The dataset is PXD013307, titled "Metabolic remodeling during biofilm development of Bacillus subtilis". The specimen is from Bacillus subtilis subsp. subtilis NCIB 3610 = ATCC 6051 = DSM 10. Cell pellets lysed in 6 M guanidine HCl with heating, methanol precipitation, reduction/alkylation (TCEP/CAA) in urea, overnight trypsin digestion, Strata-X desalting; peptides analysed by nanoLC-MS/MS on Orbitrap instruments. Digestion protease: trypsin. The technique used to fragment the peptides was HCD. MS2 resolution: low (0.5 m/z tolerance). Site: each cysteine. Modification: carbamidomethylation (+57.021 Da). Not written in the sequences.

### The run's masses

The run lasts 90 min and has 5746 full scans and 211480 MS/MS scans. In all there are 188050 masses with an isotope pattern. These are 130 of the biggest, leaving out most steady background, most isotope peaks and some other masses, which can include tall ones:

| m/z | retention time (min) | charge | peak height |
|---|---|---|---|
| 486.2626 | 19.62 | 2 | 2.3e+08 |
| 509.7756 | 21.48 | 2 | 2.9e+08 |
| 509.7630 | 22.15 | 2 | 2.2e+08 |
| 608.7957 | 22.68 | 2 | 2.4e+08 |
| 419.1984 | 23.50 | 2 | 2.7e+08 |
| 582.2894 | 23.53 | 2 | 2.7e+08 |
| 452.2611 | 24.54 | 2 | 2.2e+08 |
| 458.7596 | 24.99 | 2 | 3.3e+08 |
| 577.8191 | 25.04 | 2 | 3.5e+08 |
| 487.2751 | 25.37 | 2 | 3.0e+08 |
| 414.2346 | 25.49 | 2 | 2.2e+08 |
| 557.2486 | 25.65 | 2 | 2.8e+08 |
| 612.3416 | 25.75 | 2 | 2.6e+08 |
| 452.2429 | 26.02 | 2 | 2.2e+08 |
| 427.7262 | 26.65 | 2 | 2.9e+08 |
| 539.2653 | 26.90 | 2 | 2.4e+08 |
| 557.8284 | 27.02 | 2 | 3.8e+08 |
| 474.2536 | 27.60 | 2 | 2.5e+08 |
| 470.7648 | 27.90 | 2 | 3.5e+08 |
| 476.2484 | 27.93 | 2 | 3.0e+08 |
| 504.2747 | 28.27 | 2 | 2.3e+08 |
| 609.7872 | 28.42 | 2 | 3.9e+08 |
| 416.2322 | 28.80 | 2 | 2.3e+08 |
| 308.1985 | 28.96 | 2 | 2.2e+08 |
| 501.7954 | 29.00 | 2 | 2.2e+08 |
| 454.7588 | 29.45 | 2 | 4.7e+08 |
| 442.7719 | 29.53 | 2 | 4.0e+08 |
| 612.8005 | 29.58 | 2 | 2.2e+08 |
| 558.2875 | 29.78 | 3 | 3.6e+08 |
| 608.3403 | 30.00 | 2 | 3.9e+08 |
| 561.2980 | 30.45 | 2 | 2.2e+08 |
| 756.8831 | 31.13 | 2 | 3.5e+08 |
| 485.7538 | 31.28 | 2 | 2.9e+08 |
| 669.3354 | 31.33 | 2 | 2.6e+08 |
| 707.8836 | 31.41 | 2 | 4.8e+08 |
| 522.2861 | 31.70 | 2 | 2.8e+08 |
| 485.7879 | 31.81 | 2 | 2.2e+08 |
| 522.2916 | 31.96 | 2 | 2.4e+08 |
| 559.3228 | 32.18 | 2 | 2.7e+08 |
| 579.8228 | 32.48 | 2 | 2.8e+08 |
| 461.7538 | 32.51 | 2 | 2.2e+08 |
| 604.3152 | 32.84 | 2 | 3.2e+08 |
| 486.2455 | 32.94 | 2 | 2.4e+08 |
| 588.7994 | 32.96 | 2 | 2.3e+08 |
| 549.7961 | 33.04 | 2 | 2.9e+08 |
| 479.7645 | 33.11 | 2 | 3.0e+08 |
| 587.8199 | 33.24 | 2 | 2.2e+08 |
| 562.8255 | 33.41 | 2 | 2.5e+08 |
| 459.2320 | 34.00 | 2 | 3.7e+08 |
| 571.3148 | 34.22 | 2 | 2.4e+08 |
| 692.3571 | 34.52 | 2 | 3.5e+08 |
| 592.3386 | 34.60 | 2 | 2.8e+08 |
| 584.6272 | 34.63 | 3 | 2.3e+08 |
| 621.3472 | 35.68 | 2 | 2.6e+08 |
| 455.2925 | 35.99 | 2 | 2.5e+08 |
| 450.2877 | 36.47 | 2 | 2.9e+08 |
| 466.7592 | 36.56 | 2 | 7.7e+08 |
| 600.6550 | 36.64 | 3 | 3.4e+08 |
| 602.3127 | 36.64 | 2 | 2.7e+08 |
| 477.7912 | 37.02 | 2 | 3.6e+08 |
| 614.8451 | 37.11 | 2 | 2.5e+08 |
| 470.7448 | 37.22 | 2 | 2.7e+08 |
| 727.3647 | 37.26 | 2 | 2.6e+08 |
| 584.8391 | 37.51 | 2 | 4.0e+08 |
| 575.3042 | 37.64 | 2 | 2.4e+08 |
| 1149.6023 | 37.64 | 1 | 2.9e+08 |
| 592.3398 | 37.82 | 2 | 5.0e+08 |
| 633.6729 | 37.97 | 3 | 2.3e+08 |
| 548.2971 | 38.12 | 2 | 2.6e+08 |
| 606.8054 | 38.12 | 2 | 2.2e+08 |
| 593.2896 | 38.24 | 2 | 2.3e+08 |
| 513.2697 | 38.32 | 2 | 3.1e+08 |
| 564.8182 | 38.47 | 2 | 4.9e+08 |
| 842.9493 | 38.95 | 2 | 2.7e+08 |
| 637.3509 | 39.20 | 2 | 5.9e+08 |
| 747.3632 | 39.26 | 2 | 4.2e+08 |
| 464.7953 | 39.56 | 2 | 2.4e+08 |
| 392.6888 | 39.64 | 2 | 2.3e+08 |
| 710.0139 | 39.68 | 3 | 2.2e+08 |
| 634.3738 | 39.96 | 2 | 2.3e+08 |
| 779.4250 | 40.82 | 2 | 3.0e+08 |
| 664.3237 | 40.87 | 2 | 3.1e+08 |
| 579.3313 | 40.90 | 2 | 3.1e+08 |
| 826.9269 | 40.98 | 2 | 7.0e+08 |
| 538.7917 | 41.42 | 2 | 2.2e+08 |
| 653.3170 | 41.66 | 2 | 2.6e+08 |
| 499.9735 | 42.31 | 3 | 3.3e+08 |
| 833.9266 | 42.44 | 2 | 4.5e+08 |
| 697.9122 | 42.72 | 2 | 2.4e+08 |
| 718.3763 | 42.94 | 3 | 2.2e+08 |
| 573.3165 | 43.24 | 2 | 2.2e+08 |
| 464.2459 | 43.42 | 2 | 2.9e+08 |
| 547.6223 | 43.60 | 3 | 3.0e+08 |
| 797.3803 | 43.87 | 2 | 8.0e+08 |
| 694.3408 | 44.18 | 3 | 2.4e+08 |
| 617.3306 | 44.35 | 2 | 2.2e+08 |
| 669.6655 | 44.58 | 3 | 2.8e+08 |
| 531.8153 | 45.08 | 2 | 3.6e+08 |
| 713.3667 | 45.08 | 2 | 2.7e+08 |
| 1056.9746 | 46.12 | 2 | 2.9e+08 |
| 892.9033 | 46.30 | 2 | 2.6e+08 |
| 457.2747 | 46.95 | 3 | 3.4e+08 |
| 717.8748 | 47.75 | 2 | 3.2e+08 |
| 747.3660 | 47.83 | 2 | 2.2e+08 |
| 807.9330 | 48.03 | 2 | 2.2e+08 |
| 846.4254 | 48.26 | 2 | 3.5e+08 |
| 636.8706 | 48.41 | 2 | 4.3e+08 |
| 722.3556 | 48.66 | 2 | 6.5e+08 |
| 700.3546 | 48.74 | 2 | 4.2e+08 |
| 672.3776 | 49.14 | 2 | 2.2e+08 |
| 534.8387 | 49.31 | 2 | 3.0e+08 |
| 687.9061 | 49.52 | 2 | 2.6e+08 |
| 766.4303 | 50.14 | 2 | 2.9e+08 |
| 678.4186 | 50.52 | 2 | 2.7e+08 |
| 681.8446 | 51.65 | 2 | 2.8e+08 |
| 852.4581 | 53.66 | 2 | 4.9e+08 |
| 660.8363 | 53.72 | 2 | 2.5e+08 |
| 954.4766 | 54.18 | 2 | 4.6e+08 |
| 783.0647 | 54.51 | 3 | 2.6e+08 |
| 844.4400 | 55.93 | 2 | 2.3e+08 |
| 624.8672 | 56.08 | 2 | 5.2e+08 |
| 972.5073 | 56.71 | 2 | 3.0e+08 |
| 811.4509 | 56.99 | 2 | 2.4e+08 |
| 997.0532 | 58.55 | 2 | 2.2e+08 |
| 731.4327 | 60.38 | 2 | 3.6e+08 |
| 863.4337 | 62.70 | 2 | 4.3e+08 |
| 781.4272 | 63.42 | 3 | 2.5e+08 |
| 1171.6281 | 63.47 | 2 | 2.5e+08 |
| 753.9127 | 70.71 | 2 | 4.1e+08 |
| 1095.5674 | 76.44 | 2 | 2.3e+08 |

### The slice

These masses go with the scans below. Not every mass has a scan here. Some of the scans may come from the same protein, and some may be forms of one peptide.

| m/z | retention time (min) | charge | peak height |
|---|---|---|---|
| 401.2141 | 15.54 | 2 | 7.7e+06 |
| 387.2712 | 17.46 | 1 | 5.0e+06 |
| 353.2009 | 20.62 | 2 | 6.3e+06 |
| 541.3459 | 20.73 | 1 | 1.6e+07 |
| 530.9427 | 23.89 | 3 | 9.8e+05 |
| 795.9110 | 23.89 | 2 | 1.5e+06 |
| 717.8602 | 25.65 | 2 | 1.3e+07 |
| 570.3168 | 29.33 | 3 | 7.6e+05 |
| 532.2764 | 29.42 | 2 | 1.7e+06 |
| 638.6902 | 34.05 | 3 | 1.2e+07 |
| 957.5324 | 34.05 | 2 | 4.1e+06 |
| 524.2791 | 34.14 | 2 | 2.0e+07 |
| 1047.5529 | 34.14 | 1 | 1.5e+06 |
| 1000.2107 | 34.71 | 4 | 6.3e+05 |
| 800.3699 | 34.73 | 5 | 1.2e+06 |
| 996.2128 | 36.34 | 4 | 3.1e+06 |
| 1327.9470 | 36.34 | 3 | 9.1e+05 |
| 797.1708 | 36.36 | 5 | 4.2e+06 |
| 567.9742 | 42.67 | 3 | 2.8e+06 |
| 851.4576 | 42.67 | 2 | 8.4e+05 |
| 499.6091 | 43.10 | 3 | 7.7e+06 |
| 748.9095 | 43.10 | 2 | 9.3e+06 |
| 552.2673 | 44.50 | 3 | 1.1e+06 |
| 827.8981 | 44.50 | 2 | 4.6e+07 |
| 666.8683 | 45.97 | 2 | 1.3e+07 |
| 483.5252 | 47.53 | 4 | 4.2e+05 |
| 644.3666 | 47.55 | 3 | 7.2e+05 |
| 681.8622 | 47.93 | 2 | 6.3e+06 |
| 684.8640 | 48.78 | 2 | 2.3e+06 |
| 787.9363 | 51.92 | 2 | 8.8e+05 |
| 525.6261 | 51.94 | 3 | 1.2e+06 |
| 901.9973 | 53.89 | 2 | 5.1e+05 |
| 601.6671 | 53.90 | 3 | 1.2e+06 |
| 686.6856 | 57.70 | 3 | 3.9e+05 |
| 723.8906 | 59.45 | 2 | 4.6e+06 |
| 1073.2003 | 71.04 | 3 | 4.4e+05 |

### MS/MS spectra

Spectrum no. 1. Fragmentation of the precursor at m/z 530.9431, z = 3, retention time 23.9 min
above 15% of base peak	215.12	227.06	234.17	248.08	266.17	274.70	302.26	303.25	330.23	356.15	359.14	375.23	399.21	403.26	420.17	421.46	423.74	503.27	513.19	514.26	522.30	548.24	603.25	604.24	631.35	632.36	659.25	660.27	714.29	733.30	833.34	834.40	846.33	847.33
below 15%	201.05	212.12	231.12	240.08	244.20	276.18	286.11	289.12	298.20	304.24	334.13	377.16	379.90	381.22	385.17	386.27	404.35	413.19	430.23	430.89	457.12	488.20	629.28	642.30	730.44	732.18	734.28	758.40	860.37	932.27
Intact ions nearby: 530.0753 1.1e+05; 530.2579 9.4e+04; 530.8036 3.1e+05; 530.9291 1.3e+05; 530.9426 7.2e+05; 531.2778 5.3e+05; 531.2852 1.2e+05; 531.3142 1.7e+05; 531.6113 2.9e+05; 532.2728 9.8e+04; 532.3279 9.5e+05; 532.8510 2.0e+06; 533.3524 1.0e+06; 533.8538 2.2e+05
Candidate: RFVQQVTEPEETK 99%
From: Methionine import ATP-binding protein MetN (metN, O32169)
Ions assigned:
mz,ion
231.12,y2-NH3
248.08,y2
266.17,b4 2+
276.18,a2
286.11,b2-H2O
302.26,y5 2+
330.23,b5 2+
359.14,y3-H2O
375.23,a3
377.16,y3
379.90,b6 2+
385.17,b3-H2O
403.26,b3
404.35,b3 isotope
430.23,b7 2+
488.20,y4-H2O
503.27,a4
603.25,y5
604.24,y5 isotope
631.35,a5
642.30,b5-NH3
659.25,b5
660.27,b5 isotope
758.40,b6
833.34,y7
834.40,y7 isotope

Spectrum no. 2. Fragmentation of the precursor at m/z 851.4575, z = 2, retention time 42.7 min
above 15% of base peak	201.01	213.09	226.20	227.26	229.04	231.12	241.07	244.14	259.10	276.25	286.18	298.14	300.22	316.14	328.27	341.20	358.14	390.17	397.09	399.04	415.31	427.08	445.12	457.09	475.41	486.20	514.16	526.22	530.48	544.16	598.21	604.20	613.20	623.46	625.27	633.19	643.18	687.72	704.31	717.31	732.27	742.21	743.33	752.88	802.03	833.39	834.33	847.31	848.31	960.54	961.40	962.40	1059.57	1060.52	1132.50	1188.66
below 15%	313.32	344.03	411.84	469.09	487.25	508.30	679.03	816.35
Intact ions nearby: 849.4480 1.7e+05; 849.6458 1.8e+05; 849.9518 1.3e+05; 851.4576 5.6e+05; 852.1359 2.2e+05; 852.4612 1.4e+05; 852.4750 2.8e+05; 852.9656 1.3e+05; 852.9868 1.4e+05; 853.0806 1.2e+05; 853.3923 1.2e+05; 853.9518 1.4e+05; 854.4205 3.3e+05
Candidate: VVEEGEVLDVFKNPK 99%
From: Methionine import ATP-binding protein MetN (metN, O32169)
Ions assigned:
mz,ion
244.14,y2
300.22,a3
328.27,b3
358.14,y3
457.09,b4
469.09,y4-NH3
486.20,y4
487.25,y4 isotope
514.16,b5
530.48,y9 2+
623.46,y11 2+
625.27,b6-H2O
633.19,y5
643.18,b6
687.72,y12 2+
732.27,y6
742.21,b7
802.03,y14 2+
847.31,y7
848.31,y7 isotope
960.54,y8
961.40,y8 isotope
1059.57,y9
1060.52,y9 isotope
1188.66,y10

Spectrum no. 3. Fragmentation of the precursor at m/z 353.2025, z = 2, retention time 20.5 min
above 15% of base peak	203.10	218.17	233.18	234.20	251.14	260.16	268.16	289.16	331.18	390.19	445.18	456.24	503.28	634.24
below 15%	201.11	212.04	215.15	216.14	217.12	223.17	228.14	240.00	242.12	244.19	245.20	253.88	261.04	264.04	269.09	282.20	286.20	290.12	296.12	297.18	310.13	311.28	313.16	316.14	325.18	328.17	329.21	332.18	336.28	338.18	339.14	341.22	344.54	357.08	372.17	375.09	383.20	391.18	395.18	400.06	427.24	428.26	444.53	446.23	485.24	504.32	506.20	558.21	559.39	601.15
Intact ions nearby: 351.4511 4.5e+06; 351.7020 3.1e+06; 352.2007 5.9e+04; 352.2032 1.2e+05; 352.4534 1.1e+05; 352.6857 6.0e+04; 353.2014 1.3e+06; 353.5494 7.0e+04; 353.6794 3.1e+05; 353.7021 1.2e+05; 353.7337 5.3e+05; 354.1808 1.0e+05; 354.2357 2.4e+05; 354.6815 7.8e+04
Candidate: AMLTAAK 99%
From: Putative amidohydrolase YhaA (yhaA, O07598)
Ions assigned:
mz,ion
201.11,y2-NH3
203.10,b2
218.17,y2
289.16,y3
316.14,b3
372.17,y4-H2O
390.19,y4
391.18,y4 isotope
485.24,y5-H2O
503.28,y5
504.32,y5 isotope
634.24,y6

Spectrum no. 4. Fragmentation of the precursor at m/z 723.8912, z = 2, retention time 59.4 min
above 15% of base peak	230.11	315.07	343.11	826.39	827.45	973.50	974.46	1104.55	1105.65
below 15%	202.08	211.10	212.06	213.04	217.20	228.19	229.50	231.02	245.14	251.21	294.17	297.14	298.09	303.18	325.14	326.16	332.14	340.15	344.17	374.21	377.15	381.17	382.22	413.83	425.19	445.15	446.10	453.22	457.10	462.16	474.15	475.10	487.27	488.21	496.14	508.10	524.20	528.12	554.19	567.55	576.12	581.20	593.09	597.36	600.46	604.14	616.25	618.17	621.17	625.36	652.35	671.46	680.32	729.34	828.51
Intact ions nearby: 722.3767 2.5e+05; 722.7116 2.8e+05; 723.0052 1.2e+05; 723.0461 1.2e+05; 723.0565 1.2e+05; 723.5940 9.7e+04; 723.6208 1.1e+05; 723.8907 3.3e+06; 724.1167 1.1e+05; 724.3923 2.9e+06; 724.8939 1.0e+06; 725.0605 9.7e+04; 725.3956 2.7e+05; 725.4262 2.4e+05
Candidate: DNIMFPLEIAGVK 99%
From: Methionine import ATP-binding protein MetN (metN, O32169)
Ions assigned:
mz,ion
202.08,a2
212.06,b2-H2O
228.19,y2-H2O
230.11,b2
303.18,y3
315.07,a3
325.14,b3-H2O
326.16,b3-NH3
343.11,b3
374.21,y4
457.10,b4-NH3
474.15,b4
475.10,b4 isotope
487.27,y5
488.21,y5 isotope
604.14,b5-NH3
616.25,y6
621.17,b5
729.34,y7
826.39,y8
827.45,y8 isotope
973.50,y9
974.46,y9 isotope
1104.55,y10
1105.65,y10 isotope

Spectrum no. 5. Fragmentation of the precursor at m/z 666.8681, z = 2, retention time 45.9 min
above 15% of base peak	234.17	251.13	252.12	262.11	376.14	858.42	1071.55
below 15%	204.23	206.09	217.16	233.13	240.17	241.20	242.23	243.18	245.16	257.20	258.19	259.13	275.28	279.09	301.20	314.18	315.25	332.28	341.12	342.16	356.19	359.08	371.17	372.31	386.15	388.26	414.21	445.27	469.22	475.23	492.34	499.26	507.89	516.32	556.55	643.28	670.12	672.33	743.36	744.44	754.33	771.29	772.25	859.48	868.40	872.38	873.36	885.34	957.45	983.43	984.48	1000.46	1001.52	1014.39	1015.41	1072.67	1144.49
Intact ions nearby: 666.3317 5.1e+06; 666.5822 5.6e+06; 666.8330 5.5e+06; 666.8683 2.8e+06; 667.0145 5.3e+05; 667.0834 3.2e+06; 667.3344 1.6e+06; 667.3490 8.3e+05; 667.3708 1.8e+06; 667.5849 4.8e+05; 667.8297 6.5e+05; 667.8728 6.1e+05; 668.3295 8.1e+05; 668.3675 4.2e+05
Candidate: NFNVSVNILQGK 99%
From: Methionine import ATP-binding protein MetN (metN, O32169)
Ions assigned:
mz,ion
204.23,y2
234.17,a2
245.16,b2-NH3
262.11,b2
314.18,y3-H2O
332.28,y3
359.08,b3-NH3
376.14,b3
386.15,y7 2+
445.27,y4
475.23,b4
643.28,b6-H2O
672.33,y6
754.33,y7-NH3
771.29,y7
858.42,y8
859.48,y8 isotope
957.45,y9
983.43,b9-H2O
984.48,b9-NH3
1001.52,b9
1071.55,y10
1072.67,y10 isotope

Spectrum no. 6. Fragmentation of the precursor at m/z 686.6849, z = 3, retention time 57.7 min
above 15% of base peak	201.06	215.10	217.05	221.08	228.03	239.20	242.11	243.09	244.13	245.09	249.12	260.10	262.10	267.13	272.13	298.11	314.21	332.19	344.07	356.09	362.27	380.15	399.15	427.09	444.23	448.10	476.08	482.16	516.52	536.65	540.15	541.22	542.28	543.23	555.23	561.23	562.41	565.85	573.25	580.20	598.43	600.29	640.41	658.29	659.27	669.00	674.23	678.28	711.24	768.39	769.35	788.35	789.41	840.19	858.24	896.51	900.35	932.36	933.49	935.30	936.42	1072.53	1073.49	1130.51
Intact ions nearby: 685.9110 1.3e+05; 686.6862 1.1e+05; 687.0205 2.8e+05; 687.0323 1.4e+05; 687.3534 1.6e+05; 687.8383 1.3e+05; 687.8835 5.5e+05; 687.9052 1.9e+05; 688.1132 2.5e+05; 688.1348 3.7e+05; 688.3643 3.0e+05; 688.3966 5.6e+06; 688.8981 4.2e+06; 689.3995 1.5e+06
Candidate: HEISMIFQHFNLLWSR 99%
From: Methionine import ATP-binding protein MetN (metN, O32169)
Ions assigned:
mz,ion
239.20,a2
262.10,y2
267.13,b2
356.09,b6 2+
380.15,b3
448.10,y3
536.65,y8 2+
561.23,y4
580.20,b5-H2O
674.23,y5 or y10 2+
711.24,b6
788.35,y6
789.41,y6 isotope
840.19,y13 2+ or b7-H2O
858.24,b7
896.51,y14 2+
935.30,y7
936.42,y7 isotope
1072.53,y8
1073.49,y8 isotope

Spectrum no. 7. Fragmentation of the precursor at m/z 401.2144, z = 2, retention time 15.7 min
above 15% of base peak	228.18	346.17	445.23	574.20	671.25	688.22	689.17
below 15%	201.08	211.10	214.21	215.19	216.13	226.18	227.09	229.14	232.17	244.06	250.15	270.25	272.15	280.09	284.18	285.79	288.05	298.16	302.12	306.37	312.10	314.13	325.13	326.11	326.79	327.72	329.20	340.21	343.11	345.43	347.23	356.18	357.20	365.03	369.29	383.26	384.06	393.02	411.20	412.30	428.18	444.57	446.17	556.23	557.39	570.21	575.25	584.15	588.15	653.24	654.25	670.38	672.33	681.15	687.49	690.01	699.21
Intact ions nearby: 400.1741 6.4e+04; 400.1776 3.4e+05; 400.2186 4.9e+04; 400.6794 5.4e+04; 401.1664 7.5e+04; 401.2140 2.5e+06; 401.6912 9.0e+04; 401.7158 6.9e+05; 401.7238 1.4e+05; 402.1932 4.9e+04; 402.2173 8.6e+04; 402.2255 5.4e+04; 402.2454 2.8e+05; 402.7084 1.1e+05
Candidate: INEVNGR 99%
From: Methionine import ATP-binding protein MetN (metN, O32169)
Ions assigned:
mz,ion
211.10,b2-NH3
228.18,b2
232.17,y2
329.20,a3
340.21,b3-NH3
346.17,y3
357.20,b3
445.23,y4
446.17,y4 isotope
556.23,y5-H2O
570.21,b5
574.20,y5
575.25,y5 isotope
670.38,y6-H2O
671.25,y6-NH3
672.33,y6-NH3 isotope
688.22,y6
689.17,y6 isotope

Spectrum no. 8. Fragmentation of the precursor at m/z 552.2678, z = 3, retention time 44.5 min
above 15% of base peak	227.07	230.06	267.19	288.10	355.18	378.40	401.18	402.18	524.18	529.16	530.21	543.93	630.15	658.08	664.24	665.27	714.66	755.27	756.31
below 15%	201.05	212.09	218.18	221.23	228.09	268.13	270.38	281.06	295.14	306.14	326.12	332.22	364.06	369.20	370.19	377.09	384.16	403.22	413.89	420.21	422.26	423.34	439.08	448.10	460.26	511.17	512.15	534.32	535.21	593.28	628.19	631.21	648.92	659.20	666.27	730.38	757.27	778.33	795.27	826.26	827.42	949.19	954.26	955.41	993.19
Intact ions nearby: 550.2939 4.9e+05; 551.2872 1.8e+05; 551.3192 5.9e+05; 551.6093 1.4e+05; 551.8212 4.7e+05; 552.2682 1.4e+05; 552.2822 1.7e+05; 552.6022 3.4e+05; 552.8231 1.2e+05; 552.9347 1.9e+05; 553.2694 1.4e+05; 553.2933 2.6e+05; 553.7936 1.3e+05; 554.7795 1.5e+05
Candidate: GTFFFTGAAPEQPER 99%
From: Putative amidohydrolase YhaA (yhaA, O07598)
Ions assigned:
mz,ion
288.10,b3-H2O
306.14,b3
378.40,y6 2+
401.18,y3
413.89,y7 2+
511.17,y4-H2O
529.16,y4
658.08,y5
659.20,y5 isotope
755.27,y6
756.31,y6 isotope
826.26,y7
954.26,y9

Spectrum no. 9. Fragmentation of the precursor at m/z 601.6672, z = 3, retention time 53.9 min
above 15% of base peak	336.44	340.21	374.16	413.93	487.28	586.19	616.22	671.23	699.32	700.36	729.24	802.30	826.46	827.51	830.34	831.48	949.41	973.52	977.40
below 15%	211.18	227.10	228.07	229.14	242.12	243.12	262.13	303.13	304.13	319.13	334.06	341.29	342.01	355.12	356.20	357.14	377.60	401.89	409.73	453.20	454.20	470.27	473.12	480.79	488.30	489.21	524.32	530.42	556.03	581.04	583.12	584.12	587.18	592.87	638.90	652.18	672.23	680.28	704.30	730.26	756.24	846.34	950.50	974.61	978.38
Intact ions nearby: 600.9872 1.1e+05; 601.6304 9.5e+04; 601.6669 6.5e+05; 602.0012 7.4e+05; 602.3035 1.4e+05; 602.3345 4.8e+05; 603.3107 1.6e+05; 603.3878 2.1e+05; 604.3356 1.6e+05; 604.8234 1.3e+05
Against scan 4, the neutral mass is about 356.21 Da heavier. The peaks in common include scan 4's y3, y4, y5, y6, y7, y8 and y9. Moved by the same mass: scan 4's b2 to 586.19 (b5 here), b3 to 699.32 (b6 here), b4 to 830.34 (b7 here), b5 to 977.40 (b8 here).
Candidate: TVRDNIMFPLEIAGVK 99%
From: Methionine import ATP-binding protein MetN (metN, O32169)
Ions assigned:
mz,ion
303.13,y3
340.21,b3-NH3
357.14,b3
374.16,y4
413.93,y8 2+
470.27,y5-NH3
487.28,y5
488.30,y5 isotope
586.19,b5
587.18,b5 isotope
616.22,y6
699.32,b6
700.36,b6 isotope
729.24,y7
730.26,y7 isotope
802.30,y14 2+ or a7
826.46,y8
827.51,y8 isotope
830.34,b7
831.48,b7 isotope
973.52,y9
974.61,y9 isotope
977.40,b8
978.38,b8 isotope

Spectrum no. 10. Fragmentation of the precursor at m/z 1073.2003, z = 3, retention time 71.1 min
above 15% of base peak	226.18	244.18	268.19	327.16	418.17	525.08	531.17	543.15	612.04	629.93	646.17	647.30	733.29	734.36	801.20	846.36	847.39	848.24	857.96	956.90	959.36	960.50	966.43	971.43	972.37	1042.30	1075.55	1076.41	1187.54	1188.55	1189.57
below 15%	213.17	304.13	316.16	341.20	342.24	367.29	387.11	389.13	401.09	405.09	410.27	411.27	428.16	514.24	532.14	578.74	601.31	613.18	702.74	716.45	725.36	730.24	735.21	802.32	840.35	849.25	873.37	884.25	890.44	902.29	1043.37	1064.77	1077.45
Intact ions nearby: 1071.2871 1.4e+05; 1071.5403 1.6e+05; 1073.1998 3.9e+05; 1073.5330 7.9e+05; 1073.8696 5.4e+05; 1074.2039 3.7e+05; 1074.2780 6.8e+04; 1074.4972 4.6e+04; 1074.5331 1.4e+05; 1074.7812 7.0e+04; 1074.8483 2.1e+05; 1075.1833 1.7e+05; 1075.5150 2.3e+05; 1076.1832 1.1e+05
Candidate: VLLCDEATSALDPQTTDSILDLLSDINER 99%
From: Methionine import ATP-binding protein MetN (metN, O32169)
Ions assigned:
mz,ion
213.17,b2
304.13,y2
367.29,y6 2+
401.09,y3-NH3 or b7 2+
418.17,y3
531.17,y4
532.14,y4 isotope
601.31,b5
646.17,y5
647.30,y5 isotope
730.24,b6
733.29,y6
734.36,y6 isotope
801.20,b7
846.36,y7
902.29,b8
959.36,y8 or b18 2+
1187.54,y10

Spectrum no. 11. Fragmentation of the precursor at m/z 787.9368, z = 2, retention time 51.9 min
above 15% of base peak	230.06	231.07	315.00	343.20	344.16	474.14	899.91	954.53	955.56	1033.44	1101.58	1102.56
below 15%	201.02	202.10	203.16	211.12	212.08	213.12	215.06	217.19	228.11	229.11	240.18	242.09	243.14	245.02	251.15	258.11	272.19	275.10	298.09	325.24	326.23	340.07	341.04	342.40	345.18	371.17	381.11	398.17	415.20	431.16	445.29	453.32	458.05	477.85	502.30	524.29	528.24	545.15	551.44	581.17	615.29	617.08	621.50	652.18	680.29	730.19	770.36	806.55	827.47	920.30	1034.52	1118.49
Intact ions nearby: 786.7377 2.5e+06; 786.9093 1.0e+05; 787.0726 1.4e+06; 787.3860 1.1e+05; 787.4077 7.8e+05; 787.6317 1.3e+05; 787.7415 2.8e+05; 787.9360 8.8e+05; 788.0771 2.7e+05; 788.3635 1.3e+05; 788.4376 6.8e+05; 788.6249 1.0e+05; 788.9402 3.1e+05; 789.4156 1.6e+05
Relative to scan 4, this peptide measures about 128.09 Da heavier. Recurring here: that scan's b2, b3 and b4. Moved by the same mass: that scan's y3 to 431.16 (y4 here), y4 to 502.30 (y5 here), y5 to 615.29 (y6 here), y8 to 954.53 (y9 here), y9 to 1101.58 (y10 here).
Candidate: DNIMFPLEIAGVKK 99%
From: Methionine import ATP-binding protein MetN (metN, O32169)
Ions assigned:
mz,ion
213.12,b2-NH3
230.06,b2
258.11,y2-NH3
275.10,y2
315.00,a3
325.24,b3-H2O
326.23,b3-NH3
343.20,b3
431.16,y4
474.14,b4
477.85,y9 2+
502.30,y5
551.44,y10 2+
615.29,y6
954.53,y9
955.56,y9 isotope
1101.58,y10
1102.56,y10 isotope

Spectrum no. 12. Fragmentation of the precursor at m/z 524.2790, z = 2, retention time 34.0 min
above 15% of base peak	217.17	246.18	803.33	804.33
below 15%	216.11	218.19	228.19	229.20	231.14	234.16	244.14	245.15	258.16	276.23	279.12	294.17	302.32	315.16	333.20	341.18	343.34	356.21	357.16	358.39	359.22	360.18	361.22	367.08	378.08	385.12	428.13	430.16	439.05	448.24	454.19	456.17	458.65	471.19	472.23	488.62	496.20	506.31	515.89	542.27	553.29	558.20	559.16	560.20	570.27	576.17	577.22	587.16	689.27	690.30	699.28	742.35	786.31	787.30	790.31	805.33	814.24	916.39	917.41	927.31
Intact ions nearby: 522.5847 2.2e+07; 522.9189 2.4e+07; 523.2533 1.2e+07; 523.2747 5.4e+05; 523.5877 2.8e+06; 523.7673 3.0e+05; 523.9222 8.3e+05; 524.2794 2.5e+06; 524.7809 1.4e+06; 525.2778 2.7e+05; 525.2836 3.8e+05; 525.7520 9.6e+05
Candidate: MINLQDVSK 99%
From: Methionine import ATP-binding protein MetN (metN, O32169)
Ions assigned:
mz,ion
217.17,a2
234.16,y2
245.15,b2
333.20,y3
341.18,b3-H2O
359.22,b3
360.18,b3 isotope
430.16,y4-H2O
448.24,y4
454.19,b4-H2O
558.20,y5-H2O
559.16,y5-NH3
560.20,y5-NH3 isotope
576.17,y5
577.22,y5 isotope
689.27,y6
690.30,y6 isotope
803.33,y7
804.33,y7 isotope
916.39,y8
917.41,y8 isotope

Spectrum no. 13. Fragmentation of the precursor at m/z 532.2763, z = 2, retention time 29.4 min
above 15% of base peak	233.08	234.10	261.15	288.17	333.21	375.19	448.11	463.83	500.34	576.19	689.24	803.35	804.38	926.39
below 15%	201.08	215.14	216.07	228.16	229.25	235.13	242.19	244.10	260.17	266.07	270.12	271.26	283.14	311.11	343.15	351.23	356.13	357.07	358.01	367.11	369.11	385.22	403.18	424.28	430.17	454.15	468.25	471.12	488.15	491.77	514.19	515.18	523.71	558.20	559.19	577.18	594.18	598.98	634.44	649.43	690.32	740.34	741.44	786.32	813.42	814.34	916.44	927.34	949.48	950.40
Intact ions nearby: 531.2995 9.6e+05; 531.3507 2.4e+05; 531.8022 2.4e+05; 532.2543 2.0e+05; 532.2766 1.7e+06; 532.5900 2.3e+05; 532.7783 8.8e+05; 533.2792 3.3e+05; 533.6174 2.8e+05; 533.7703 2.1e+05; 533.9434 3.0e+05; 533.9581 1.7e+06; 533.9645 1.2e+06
Compared with scan 12, this peptide measures about 15.99 Da heavier. Recurring here: scan 12's y3, y4, y5, y6, y7 and y8. Moved by the same mass: that scan's b2 to 261.15, b3 to 375.19.
Candidate: M[+15.9949]INLQDVSK 99%
From: Methionine import ATP-binding protein MetN (metN, O32169)
Ions assigned:
mz,ion
233.08,a2
261.15,b2
333.21,y3
357.07,b3-H2O
375.19,b3
430.17,y4-H2O
448.11,y4
471.12,b4-NH3
488.15,b4
558.20,y5-H2O
559.19,y5-NH3
576.19,y5
577.18,y5 isotope
689.24,y6
690.32,y6 isotope
786.32,y7-NH3
803.35,y7
804.38,y7 isotope
813.42,b7-NH3
916.44,y8

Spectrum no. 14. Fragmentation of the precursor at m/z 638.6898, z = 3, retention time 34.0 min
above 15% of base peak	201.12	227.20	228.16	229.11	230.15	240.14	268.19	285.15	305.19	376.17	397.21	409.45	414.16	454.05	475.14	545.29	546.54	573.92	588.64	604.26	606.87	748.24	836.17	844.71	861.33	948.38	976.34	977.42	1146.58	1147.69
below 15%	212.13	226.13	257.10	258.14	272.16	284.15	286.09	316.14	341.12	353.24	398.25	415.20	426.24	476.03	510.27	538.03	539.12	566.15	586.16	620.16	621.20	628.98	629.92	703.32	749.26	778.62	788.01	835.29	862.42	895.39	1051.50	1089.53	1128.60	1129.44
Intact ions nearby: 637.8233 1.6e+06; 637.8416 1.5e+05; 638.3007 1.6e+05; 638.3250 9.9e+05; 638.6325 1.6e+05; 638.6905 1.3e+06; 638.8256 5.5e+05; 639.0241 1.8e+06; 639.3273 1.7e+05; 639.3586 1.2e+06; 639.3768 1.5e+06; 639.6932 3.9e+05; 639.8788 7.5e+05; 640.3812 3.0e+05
Candidate: LLNGLEKPTSGTVEVAGTK 99%
From: Methionine import ATP-binding protein MetN (metN, O32169)
Ions assigned:
mz,ion
227.20,b2
305.19,y3
341.12,b3
376.17,y4
475.14,y5
476.03,y5 isotope
573.92,y12 2+
604.26,y6
703.32,y7
844.71,y17 2+
861.33,y9
862.42,y9 isotope
948.38,y10
1146.58,y12
1147.69,y12 isotope

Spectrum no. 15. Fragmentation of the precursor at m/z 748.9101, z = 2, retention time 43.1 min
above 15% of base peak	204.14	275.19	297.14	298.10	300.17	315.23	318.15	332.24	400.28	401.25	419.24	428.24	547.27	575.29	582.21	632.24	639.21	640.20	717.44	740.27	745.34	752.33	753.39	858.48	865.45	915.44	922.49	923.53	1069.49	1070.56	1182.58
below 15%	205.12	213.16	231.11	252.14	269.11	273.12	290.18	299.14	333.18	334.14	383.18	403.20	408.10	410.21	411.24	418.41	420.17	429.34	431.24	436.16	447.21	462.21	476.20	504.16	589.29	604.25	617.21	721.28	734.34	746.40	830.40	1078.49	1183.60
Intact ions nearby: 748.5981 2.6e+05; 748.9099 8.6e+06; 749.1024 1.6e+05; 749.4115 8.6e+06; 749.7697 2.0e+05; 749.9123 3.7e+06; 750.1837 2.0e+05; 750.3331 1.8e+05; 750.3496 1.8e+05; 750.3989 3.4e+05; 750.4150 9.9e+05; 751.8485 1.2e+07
Candidate: KGEIFGIIGYSGAGK 99%
From: Methionine import ATP-binding protein MetN (metN, O32169)
Ions assigned:
mz,ion
204.14,y2
275.19,y3
297.14,b3-H2O
315.23,b3
332.24,y4
410.21,b4-H2O
419.24,y5
420.17,y5 isotope
428.24,b4
429.34,b4 isotope
547.27,a5
575.29,b5
582.21,y6
604.25,a6
632.24,b6
639.21,y7
640.20,y7 isotope
717.44,a7
734.34,y8-H2O
745.34,b7
746.40,b7 isotope
752.33,y8
753.39,y8 isotope
830.40,a8
858.48,b8
865.45,y9
915.44,b9
922.49,y10
923.53,y10 isotope
1069.49,y11
1070.56,y11 isotope
1078.49,b10
1182.58,y12
1183.60,y12 isotope

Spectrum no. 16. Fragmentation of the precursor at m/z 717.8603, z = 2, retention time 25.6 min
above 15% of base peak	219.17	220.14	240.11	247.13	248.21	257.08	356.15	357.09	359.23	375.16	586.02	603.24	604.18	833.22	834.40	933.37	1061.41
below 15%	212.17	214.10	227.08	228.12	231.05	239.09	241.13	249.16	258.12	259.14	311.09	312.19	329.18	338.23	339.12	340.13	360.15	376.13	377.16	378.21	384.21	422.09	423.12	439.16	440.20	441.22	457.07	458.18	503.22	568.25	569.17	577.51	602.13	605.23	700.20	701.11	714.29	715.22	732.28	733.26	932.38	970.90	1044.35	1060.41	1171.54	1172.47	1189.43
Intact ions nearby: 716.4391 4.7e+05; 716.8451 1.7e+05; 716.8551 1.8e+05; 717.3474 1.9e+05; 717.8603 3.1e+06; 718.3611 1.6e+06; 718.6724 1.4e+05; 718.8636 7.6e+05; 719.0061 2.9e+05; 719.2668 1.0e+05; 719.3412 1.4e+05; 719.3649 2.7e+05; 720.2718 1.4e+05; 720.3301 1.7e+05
Compared with scan 1, the neutral mass is about 156.10 Da lighter. Recurring here: that scan's y2, y3, y5 and y7. Moved by the same mass: scan 1's b3 to 247.13 (b2 here), b5 to 503.22 (b4 here).
Candidate: FVQQVTEPEETK 99%
From: Methionine import ATP-binding protein MetN (metN, O32169)
Ions assigned:
mz,ion
219.17,a2
231.05,y2-NH3
247.13,b2
248.21,y2
359.23,y3-H2O
375.16,b3
377.16,y3
503.22,b4
603.24,y5
714.29,y6-H2O
732.28,y6
833.22,y7
932.38,y8
1060.41,y9
1171.54,y10-NH3
1172.47,y10-NH3 isotope

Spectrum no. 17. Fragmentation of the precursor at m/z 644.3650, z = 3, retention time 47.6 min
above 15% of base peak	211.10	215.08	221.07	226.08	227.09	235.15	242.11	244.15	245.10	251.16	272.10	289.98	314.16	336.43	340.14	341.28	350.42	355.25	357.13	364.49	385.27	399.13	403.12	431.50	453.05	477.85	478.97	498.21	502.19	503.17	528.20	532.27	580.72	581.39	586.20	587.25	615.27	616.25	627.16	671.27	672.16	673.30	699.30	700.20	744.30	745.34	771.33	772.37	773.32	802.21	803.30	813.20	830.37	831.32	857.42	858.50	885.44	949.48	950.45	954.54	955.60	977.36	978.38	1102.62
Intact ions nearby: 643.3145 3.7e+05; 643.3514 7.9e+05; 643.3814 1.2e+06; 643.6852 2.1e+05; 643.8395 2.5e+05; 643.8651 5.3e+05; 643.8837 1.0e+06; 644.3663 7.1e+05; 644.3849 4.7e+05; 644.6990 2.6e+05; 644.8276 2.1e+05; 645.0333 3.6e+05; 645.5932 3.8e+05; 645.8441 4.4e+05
Compared with scan 9, this peptide measures about 128.09 Da heavier. The peaks in common include scan 9's b3, b5, b6, b7 and b8. Shifted by that mass: scan 9's y4 to 502.19 (y5 here), y5 to 615.27 (y6 here), y6 to 744.30 (y7 here), y7 to 857.42 (y8 here), y8 to 954.54 (y9 here).
Candidate: TVRDNIMFPLEIAGVKK 99%
From: Methionine import ATP-binding protein MetN (metN, O32169)
Ions assigned:
mz,ion
340.14,b3-NH3
350.42,b6 2+
357.13,b3
477.85,y9 2+
502.19,y5
503.17,y5 isotope
586.20,b5
615.27,y6
673.30,y12 2+
699.30,b6
700.20,b6 isotope
744.30,y7
745.34,y7 isotope
813.20,b7-NH3
830.37,b7
831.32,b7 isotope
857.42,y8
858.50,y8 isotope
954.54,y9
977.36,b8

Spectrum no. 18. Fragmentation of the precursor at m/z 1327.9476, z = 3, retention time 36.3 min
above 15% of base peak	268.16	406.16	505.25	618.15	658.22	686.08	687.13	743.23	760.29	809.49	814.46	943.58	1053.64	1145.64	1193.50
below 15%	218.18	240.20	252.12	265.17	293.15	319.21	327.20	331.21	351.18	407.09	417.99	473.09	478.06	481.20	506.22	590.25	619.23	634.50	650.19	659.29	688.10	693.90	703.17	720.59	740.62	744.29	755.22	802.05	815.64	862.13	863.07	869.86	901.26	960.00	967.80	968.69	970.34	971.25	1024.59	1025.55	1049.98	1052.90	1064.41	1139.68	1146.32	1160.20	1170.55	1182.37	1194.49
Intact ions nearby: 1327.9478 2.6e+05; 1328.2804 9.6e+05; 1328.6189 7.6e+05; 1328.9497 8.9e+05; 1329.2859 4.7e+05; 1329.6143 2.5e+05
Candidate: GICSMHGASYEYTYEQGYPAVVNHPAETNHLVSTAK 99%
From: Putative amidohydrolase YhaA (yhaA, O07598)
Ions assigned:
mz,ion
218.18,y2
319.21,y3
331.21,b3
406.16,y4
407.09,y4 isotope
417.99,b4
505.25,y5
506.22,y5 isotope
618.15,y6
619.23,y6 isotope
634.50,y12 2+
658.22,a6
686.08,b6
743.23,b7
744.29,b7 isotope
755.22,y7
809.49,y15 2+
814.46,b8
815.64,b8 isotope
901.26,b9
970.34,y9
971.25,y9 isotope
1024.59,y19 2+
1052.90,y20 2+
1064.41,b10
1170.55,y11
1193.50,b11
1194.49,b11 isotope

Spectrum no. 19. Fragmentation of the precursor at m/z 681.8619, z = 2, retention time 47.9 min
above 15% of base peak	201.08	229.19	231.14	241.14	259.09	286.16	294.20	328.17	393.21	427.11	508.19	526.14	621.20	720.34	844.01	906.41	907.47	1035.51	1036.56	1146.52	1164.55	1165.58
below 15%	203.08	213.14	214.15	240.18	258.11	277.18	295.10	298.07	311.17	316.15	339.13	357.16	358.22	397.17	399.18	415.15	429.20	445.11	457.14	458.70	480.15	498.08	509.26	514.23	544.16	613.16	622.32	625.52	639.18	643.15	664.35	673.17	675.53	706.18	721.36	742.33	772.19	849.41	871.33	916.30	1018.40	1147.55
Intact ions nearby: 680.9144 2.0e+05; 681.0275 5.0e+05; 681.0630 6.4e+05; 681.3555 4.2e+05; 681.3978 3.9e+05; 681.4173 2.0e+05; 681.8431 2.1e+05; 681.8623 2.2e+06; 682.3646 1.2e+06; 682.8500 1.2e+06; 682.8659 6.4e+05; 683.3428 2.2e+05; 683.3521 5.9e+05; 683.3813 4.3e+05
Against scan 2, the neutral mass is about 339.19 Da lighter. The peaks in common include that scan's b3, b4, b5, b6 and b7. Shifted by that mass: scan 2's y5 to 294.20 (y2 here), y6 to 393.21 (y3 here), y7 to 508.19 (y4 here), y8 to 621.20 (y5 here), y9 to 720.34 (y6 here).
Candidate: VVEEGEVLDVFK 99%
From: Methionine import ATP-binding protein MetN (metN, O32169)
Ions assigned:
mz,ion
277.18,y2-NH3
294.20,y2
328.17,b3
393.21,y3
429.20,a4
457.14,b4
508.19,y4
509.26,y4 isotope
514.23,b5
621.20,y5
622.32,y5 isotope
643.15,b6
720.34,y6
721.36,y6 isotope
742.33,b7
849.41,y7
906.41,y8
907.47,y8 isotope
1018.40,y9-NH3
1035.51,y9
1036.56,y9 isotope
1146.52,y10-H2O
1147.55,y10-H2O isotope
1164.55,y10
1165.58,y10 isotope

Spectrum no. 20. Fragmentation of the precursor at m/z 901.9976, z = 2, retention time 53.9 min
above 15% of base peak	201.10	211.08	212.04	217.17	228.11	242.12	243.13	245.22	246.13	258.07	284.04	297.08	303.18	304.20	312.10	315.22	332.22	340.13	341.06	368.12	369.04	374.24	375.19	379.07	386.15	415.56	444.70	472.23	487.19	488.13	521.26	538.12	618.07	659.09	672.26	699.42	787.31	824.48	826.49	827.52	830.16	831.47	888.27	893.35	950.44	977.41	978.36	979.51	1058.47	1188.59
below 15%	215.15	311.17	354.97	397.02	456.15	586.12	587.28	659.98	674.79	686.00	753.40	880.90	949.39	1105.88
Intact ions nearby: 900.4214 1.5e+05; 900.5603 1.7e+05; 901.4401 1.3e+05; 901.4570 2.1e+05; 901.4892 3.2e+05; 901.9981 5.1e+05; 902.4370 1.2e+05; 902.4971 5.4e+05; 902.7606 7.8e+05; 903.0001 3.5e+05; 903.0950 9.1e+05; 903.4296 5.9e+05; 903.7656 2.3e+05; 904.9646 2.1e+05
Same neutral mass as scan 9, at another charge and at about the same time. The peaks in common include that scan's b5, b6, b8, y3, y4 and y8.
Candidate: TVRDNIMFPLEIAGVK 99%
From: Methionine import ATP-binding protein MetN (metN, O32169)
Ions assigned:
mz,ion
201.10,b2
228.11,y2-H2O
246.13,y2
303.18,y3
340.13,b3-NH3
374.24,y4
472.23,b4
487.19,y5 or y9 2+
586.12,b5
659.09,b11 2+
699.42,b6
826.49,y8
977.41,b8

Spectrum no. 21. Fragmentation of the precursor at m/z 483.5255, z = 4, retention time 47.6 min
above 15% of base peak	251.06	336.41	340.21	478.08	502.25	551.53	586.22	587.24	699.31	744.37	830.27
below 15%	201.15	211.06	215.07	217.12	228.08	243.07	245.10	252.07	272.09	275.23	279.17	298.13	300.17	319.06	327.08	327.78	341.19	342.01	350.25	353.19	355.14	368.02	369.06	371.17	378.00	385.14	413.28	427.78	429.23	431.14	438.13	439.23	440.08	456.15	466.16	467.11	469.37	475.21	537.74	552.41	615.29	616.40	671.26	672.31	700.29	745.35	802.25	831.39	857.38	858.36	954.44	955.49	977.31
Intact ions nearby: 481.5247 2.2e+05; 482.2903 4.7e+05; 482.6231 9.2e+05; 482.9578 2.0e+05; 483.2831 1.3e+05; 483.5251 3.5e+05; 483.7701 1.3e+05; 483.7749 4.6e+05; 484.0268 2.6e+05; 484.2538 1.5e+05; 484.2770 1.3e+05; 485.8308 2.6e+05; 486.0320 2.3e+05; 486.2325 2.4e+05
Same neutral mass as scan 17, in a different charge state and at about the same time. Shared peaks include scan 17's b7, b8, y5, y6, y7, y8, y9 and y9 2+.
Candidate: TVRDNIMFPLEIAGVKK 99%
From: Methionine import ATP-binding protein MetN (metN, O32169)
Ions assigned:
mz,ion
201.15,b2
275.23,y2
319.06,y9 3+
350.25,b6 2+
429.23,y8 2+
431.14,y4
478.08,y9 2+
502.25,y5
537.74,b9 2+
551.53,y10 2+
586.22,b5
587.24,b5 isotope
615.29,y6
671.26,a6
699.31,b6
700.29,b6 isotope
744.37,y7
745.35,y7 isotope
830.27,b7
831.39,b7 isotope
857.38,y8
858.36,y8 isotope
954.44,y9
955.49,y9 isotope
977.31,b8

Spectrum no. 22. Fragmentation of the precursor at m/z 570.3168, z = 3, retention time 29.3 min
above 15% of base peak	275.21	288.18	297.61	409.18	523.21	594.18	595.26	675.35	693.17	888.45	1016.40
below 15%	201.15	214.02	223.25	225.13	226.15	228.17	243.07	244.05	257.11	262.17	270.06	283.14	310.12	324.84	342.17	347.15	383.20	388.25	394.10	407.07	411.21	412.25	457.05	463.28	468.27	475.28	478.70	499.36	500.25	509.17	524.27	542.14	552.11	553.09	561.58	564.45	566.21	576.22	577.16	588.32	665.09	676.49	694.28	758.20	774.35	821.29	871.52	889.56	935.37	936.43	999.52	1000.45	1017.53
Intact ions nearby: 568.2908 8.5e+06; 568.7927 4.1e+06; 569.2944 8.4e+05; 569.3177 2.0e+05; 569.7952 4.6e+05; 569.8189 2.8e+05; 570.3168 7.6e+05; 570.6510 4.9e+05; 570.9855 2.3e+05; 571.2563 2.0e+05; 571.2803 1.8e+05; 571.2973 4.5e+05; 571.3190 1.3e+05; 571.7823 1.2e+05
Candidate: HGDVNAVQNVSLSIKK 99%
From: Methionine import ATP-binding protein MetN (metN, O32169)
Ions assigned:
mz,ion
257.11,y2-H2O
262.17,b5 2+
275.21,y2
297.61,b6 2+
310.12,b3
347.15,b7 2+
388.25,y3
409.18,b4
411.21,b8 2+
468.27,b9 2+
475.28,y4
523.21,b5
524.27,b5 isotope
566.21,a6
576.22,b6-H2O
577.16,b6-NH3
588.32,y5
594.18,b6 or y11 2+
675.35,y6
676.49,y6 isotope
693.17,b7
694.28,b7 isotope
774.35,y7
821.29,b8
888.45,y8
889.56,y8 isotope
935.37,b9
936.43,b9 isotope
999.52,y9-NH3
1000.45,y9-NH3 isotope
1016.40,y9 or b10-H2O

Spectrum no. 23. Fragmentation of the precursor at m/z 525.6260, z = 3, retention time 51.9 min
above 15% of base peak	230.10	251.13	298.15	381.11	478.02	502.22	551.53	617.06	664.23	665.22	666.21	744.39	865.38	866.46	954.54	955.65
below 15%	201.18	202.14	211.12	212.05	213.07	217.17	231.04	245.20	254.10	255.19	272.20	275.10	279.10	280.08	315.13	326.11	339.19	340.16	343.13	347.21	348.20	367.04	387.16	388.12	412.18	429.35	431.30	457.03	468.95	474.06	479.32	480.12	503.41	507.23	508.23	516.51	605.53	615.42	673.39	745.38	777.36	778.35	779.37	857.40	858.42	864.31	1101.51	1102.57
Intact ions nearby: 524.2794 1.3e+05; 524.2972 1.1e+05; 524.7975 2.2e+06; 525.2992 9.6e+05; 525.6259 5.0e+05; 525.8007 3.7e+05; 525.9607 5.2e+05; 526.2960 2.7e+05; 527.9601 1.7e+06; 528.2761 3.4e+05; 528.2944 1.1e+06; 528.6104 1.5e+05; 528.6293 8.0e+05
The same neutral mass as scan 11, at another charge and at about the same time. Recurring here: scan 11's y2, y4, y5, y6, y9, y9 2+, y10 and y10 2+.
Candidate: DNIMFPLEIAGVKK 99%
From: Methionine import ATP-binding protein MetN (metN, O32169)
Ions assigned:
mz,ion
202.14,a2
212.05,b2-H2O
230.10,b2
275.10,y2
315.13,a3
326.11,b3-NH3
343.13,b3
429.35,y8 2+
431.30,y4
474.06,b4
478.02,y9 2+
502.22,y5
503.41,y5 isotope
551.53,y10 2+
615.42,y6
617.06,y11 2+
673.39,y12 2+
744.39,y7
745.38,y7 isotope
857.40,y8
858.42,y8 isotope
954.54,y9
955.65,y9 isotope
1101.51,y10
1102.57,y10 isotope

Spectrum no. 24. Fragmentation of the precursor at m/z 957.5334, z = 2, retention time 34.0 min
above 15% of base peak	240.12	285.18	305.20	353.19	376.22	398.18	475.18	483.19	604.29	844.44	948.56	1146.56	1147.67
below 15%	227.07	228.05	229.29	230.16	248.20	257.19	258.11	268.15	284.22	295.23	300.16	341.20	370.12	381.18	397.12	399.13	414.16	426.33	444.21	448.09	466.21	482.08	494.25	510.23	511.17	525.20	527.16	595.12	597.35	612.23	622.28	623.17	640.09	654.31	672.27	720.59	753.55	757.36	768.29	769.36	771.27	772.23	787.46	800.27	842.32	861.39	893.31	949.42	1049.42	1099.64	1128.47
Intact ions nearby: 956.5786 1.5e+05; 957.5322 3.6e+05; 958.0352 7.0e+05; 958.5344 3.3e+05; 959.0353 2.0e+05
The same neutral mass as scan 14, in a different charge state and at about the same time. Shared peaks include that scan's b2, b3, y3, y4, y5, y6, y9 and y12.
Candidate: LLNGLEKPTSGTVEVAGTK 99%
From: Methionine import ATP-binding protein MetN (metN, O32169)
Ions assigned:
mz,ion
227.07,b2
248.20,y2
305.20,y3
341.20,b3
370.12,a4
376.22,y4
381.18,b4-NH3
398.18,b4
399.13,b4 isotope
475.18,y5
483.19,a5
494.25,b5-NH3
511.17,b5
525.20,y11 2+
604.29,y6
612.23,a6
622.28,b6-H2O
623.17,b6-NH3
768.29,b7
844.44,y17 2+ or y9-NH3
861.39,y9
1049.42,y11
1128.47,y12-H2O
1146.56,y12
1147.67,y12 isotope

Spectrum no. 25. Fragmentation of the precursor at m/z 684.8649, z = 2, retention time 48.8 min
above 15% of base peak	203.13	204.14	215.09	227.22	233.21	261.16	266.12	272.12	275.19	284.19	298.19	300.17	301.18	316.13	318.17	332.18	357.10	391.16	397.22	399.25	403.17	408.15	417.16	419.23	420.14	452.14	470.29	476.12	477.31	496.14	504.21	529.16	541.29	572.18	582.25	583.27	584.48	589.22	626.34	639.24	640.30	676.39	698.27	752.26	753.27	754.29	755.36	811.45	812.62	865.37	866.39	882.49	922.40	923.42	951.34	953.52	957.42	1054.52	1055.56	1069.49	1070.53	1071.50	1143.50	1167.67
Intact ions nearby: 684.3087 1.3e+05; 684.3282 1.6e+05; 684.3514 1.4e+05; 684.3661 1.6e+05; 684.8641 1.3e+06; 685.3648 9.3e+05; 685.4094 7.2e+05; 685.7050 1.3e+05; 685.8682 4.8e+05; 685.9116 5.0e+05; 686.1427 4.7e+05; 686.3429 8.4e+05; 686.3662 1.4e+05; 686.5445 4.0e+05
Compared with scan 15, the neutral mass is about 128.09 Da lighter. The peaks in common include that scan's y4, y5, y6, y7, y8, y9, y10 and y11. Moved by the same mass: that scan's b4 to 300.17 (b3 here), b6 to 504.21 (b5 here).
Candidate: GEIFGIIGYSGAGK 99%
From: Methionine import ATP-binding protein MetN (metN, O32169)
Ions assigned:
mz,ion
204.14,y2
272.12,a3
275.19,y3
300.17,b3
332.18,y4
419.23,y5
476.12,a5
504.21,b5
582.25,y6
589.22,a6
639.24,y7
752.26,y8
865.37,y9
922.40,y10
1069.49,y11

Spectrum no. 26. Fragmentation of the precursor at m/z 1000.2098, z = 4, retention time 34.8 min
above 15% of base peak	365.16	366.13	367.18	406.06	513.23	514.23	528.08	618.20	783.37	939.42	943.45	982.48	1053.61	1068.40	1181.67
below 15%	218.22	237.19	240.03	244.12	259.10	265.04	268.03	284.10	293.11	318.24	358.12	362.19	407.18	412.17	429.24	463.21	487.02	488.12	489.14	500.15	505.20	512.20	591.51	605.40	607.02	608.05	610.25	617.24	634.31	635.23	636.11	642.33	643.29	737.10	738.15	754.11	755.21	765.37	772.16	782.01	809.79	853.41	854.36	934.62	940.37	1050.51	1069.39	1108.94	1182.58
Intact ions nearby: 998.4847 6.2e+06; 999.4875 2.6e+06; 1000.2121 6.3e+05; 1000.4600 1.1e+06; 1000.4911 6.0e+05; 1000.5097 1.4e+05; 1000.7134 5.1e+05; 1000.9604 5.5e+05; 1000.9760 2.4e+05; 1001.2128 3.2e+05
Compared with scan 18, the neutral mass is about 15.99 Da heavier. The peaks in common include that scan's y2, y4, y5, y6 and y12 2+.
Candidate: GICSM[+15.9949]HGASYEYTYEQGYPAVVNHPAETNHLVSTAK 90%
From: Putative amidohydrolase YhaA (yhaA, O07598)
Ions assigned:
mz,ion
218.22,y2
406.06,y4
505.20,y5
605.40,b11 2+
618.20,y6
634.31,y12 2+
943.45,y18 2+ or b25 3+
1181.67,y22 2+

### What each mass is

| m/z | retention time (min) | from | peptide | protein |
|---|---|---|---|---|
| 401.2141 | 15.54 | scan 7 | INEVNGR | metN |
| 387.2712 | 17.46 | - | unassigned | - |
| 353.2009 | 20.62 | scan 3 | AMLTAAK | yhaA |
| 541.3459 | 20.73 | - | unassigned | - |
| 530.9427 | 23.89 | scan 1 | RFVQQVTEPEETK | metN |
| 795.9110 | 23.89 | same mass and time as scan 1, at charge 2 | RFVQQVTEPEETK | metN |
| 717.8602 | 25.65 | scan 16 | FVQQVTEPEETK | metN |
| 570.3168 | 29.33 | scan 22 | HGDVNAVQNVSLSIKK | metN |
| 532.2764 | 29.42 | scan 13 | M[+15.9949]INLQDVSK | metN |
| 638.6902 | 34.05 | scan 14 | LLNGLEKPTSGTVEVAGTK | metN |
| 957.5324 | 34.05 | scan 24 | LLNGLEKPTSGTVEVAGTK | metN |
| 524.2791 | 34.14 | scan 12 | MINLQDVSK | metN |
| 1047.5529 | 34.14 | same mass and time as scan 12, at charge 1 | MINLQDVSK | metN |
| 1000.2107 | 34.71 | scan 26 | GICSM[+15.9949]HGASYEYTYEQGYPAVVNHPAETNHLVSTAK | yhaA |
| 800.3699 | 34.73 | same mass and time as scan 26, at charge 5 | GICSM[+15.9949]HGASYEYTYEQGYPAVVNHPAETNHLVSTAK | yhaA |
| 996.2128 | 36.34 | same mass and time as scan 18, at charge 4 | GICSMHGASYEYTYEQGYPAVVNHPAETNHLVSTAK | yhaA |
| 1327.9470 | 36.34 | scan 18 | GICSMHGASYEYTYEQGYPAVVNHPAETNHLVSTAK | yhaA |
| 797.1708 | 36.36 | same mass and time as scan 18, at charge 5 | GICSMHGASYEYTYEQGYPAVVNHPAETNHLVSTAK | yhaA |
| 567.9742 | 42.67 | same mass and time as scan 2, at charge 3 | VVEEGEVLDVFKNPK | metN |
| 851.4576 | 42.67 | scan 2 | VVEEGEVLDVFKNPK | metN |
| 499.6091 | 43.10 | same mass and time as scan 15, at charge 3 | KGEIFGIIGYSGAGK | metN |
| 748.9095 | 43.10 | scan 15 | KGEIFGIIGYSGAGK | metN |
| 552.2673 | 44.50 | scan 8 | GTFFFTGAAPEQPER | yhaA |
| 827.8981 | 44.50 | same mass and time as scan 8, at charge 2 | GTFFFTGAAPEQPER | yhaA |
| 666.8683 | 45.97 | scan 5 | NFNVSVNILQGK | metN |
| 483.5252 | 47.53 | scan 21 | TVRDNIMFPLEIAGVKK | metN |
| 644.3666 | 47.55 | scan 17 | TVRDNIMFPLEIAGVKK | metN |
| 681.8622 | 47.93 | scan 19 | VVEEGEVLDVFK | metN |
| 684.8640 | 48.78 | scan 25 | GEIFGIIGYSGAGK | metN |
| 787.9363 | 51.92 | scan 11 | DNIMFPLEIAGVKK | metN |
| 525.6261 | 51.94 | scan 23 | DNIMFPLEIAGVKK | metN |
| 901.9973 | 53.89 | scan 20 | TVRDNIMFPLEIAGVK | metN |
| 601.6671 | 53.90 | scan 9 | TVRDNIMFPLEIAGVK | metN |
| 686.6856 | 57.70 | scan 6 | HEISMIFQHFNLLWSR | metN |
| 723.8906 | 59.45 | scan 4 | DNIMFPLEIAGVK | metN |
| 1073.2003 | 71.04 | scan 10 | VLLCDEATSALDPQTTDSILDLLSDINER | metN |

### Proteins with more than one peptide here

- Scans 1, 2, 4, 5, 6, 7, 9, 10, 11, 12, 13, 14, 15, 16, 17, 19, 20, 21, 22, 23, 24 and 25: 17 peptides of Methionine import ATP-binding protein MetN (metN, O32169). These scans cover residues 1-9, 15-44, 50-75, 82-114, 161-189, 219-233, 239-251 and 287-298 of its 341 residues.
- Scans 3, 8, 18 and 26: 3 peptides of Putative amidohydrolase YhaA (yhaA, O07598). These scans cover residues 285-320, 349-363 and 378-384 of its 396 residues.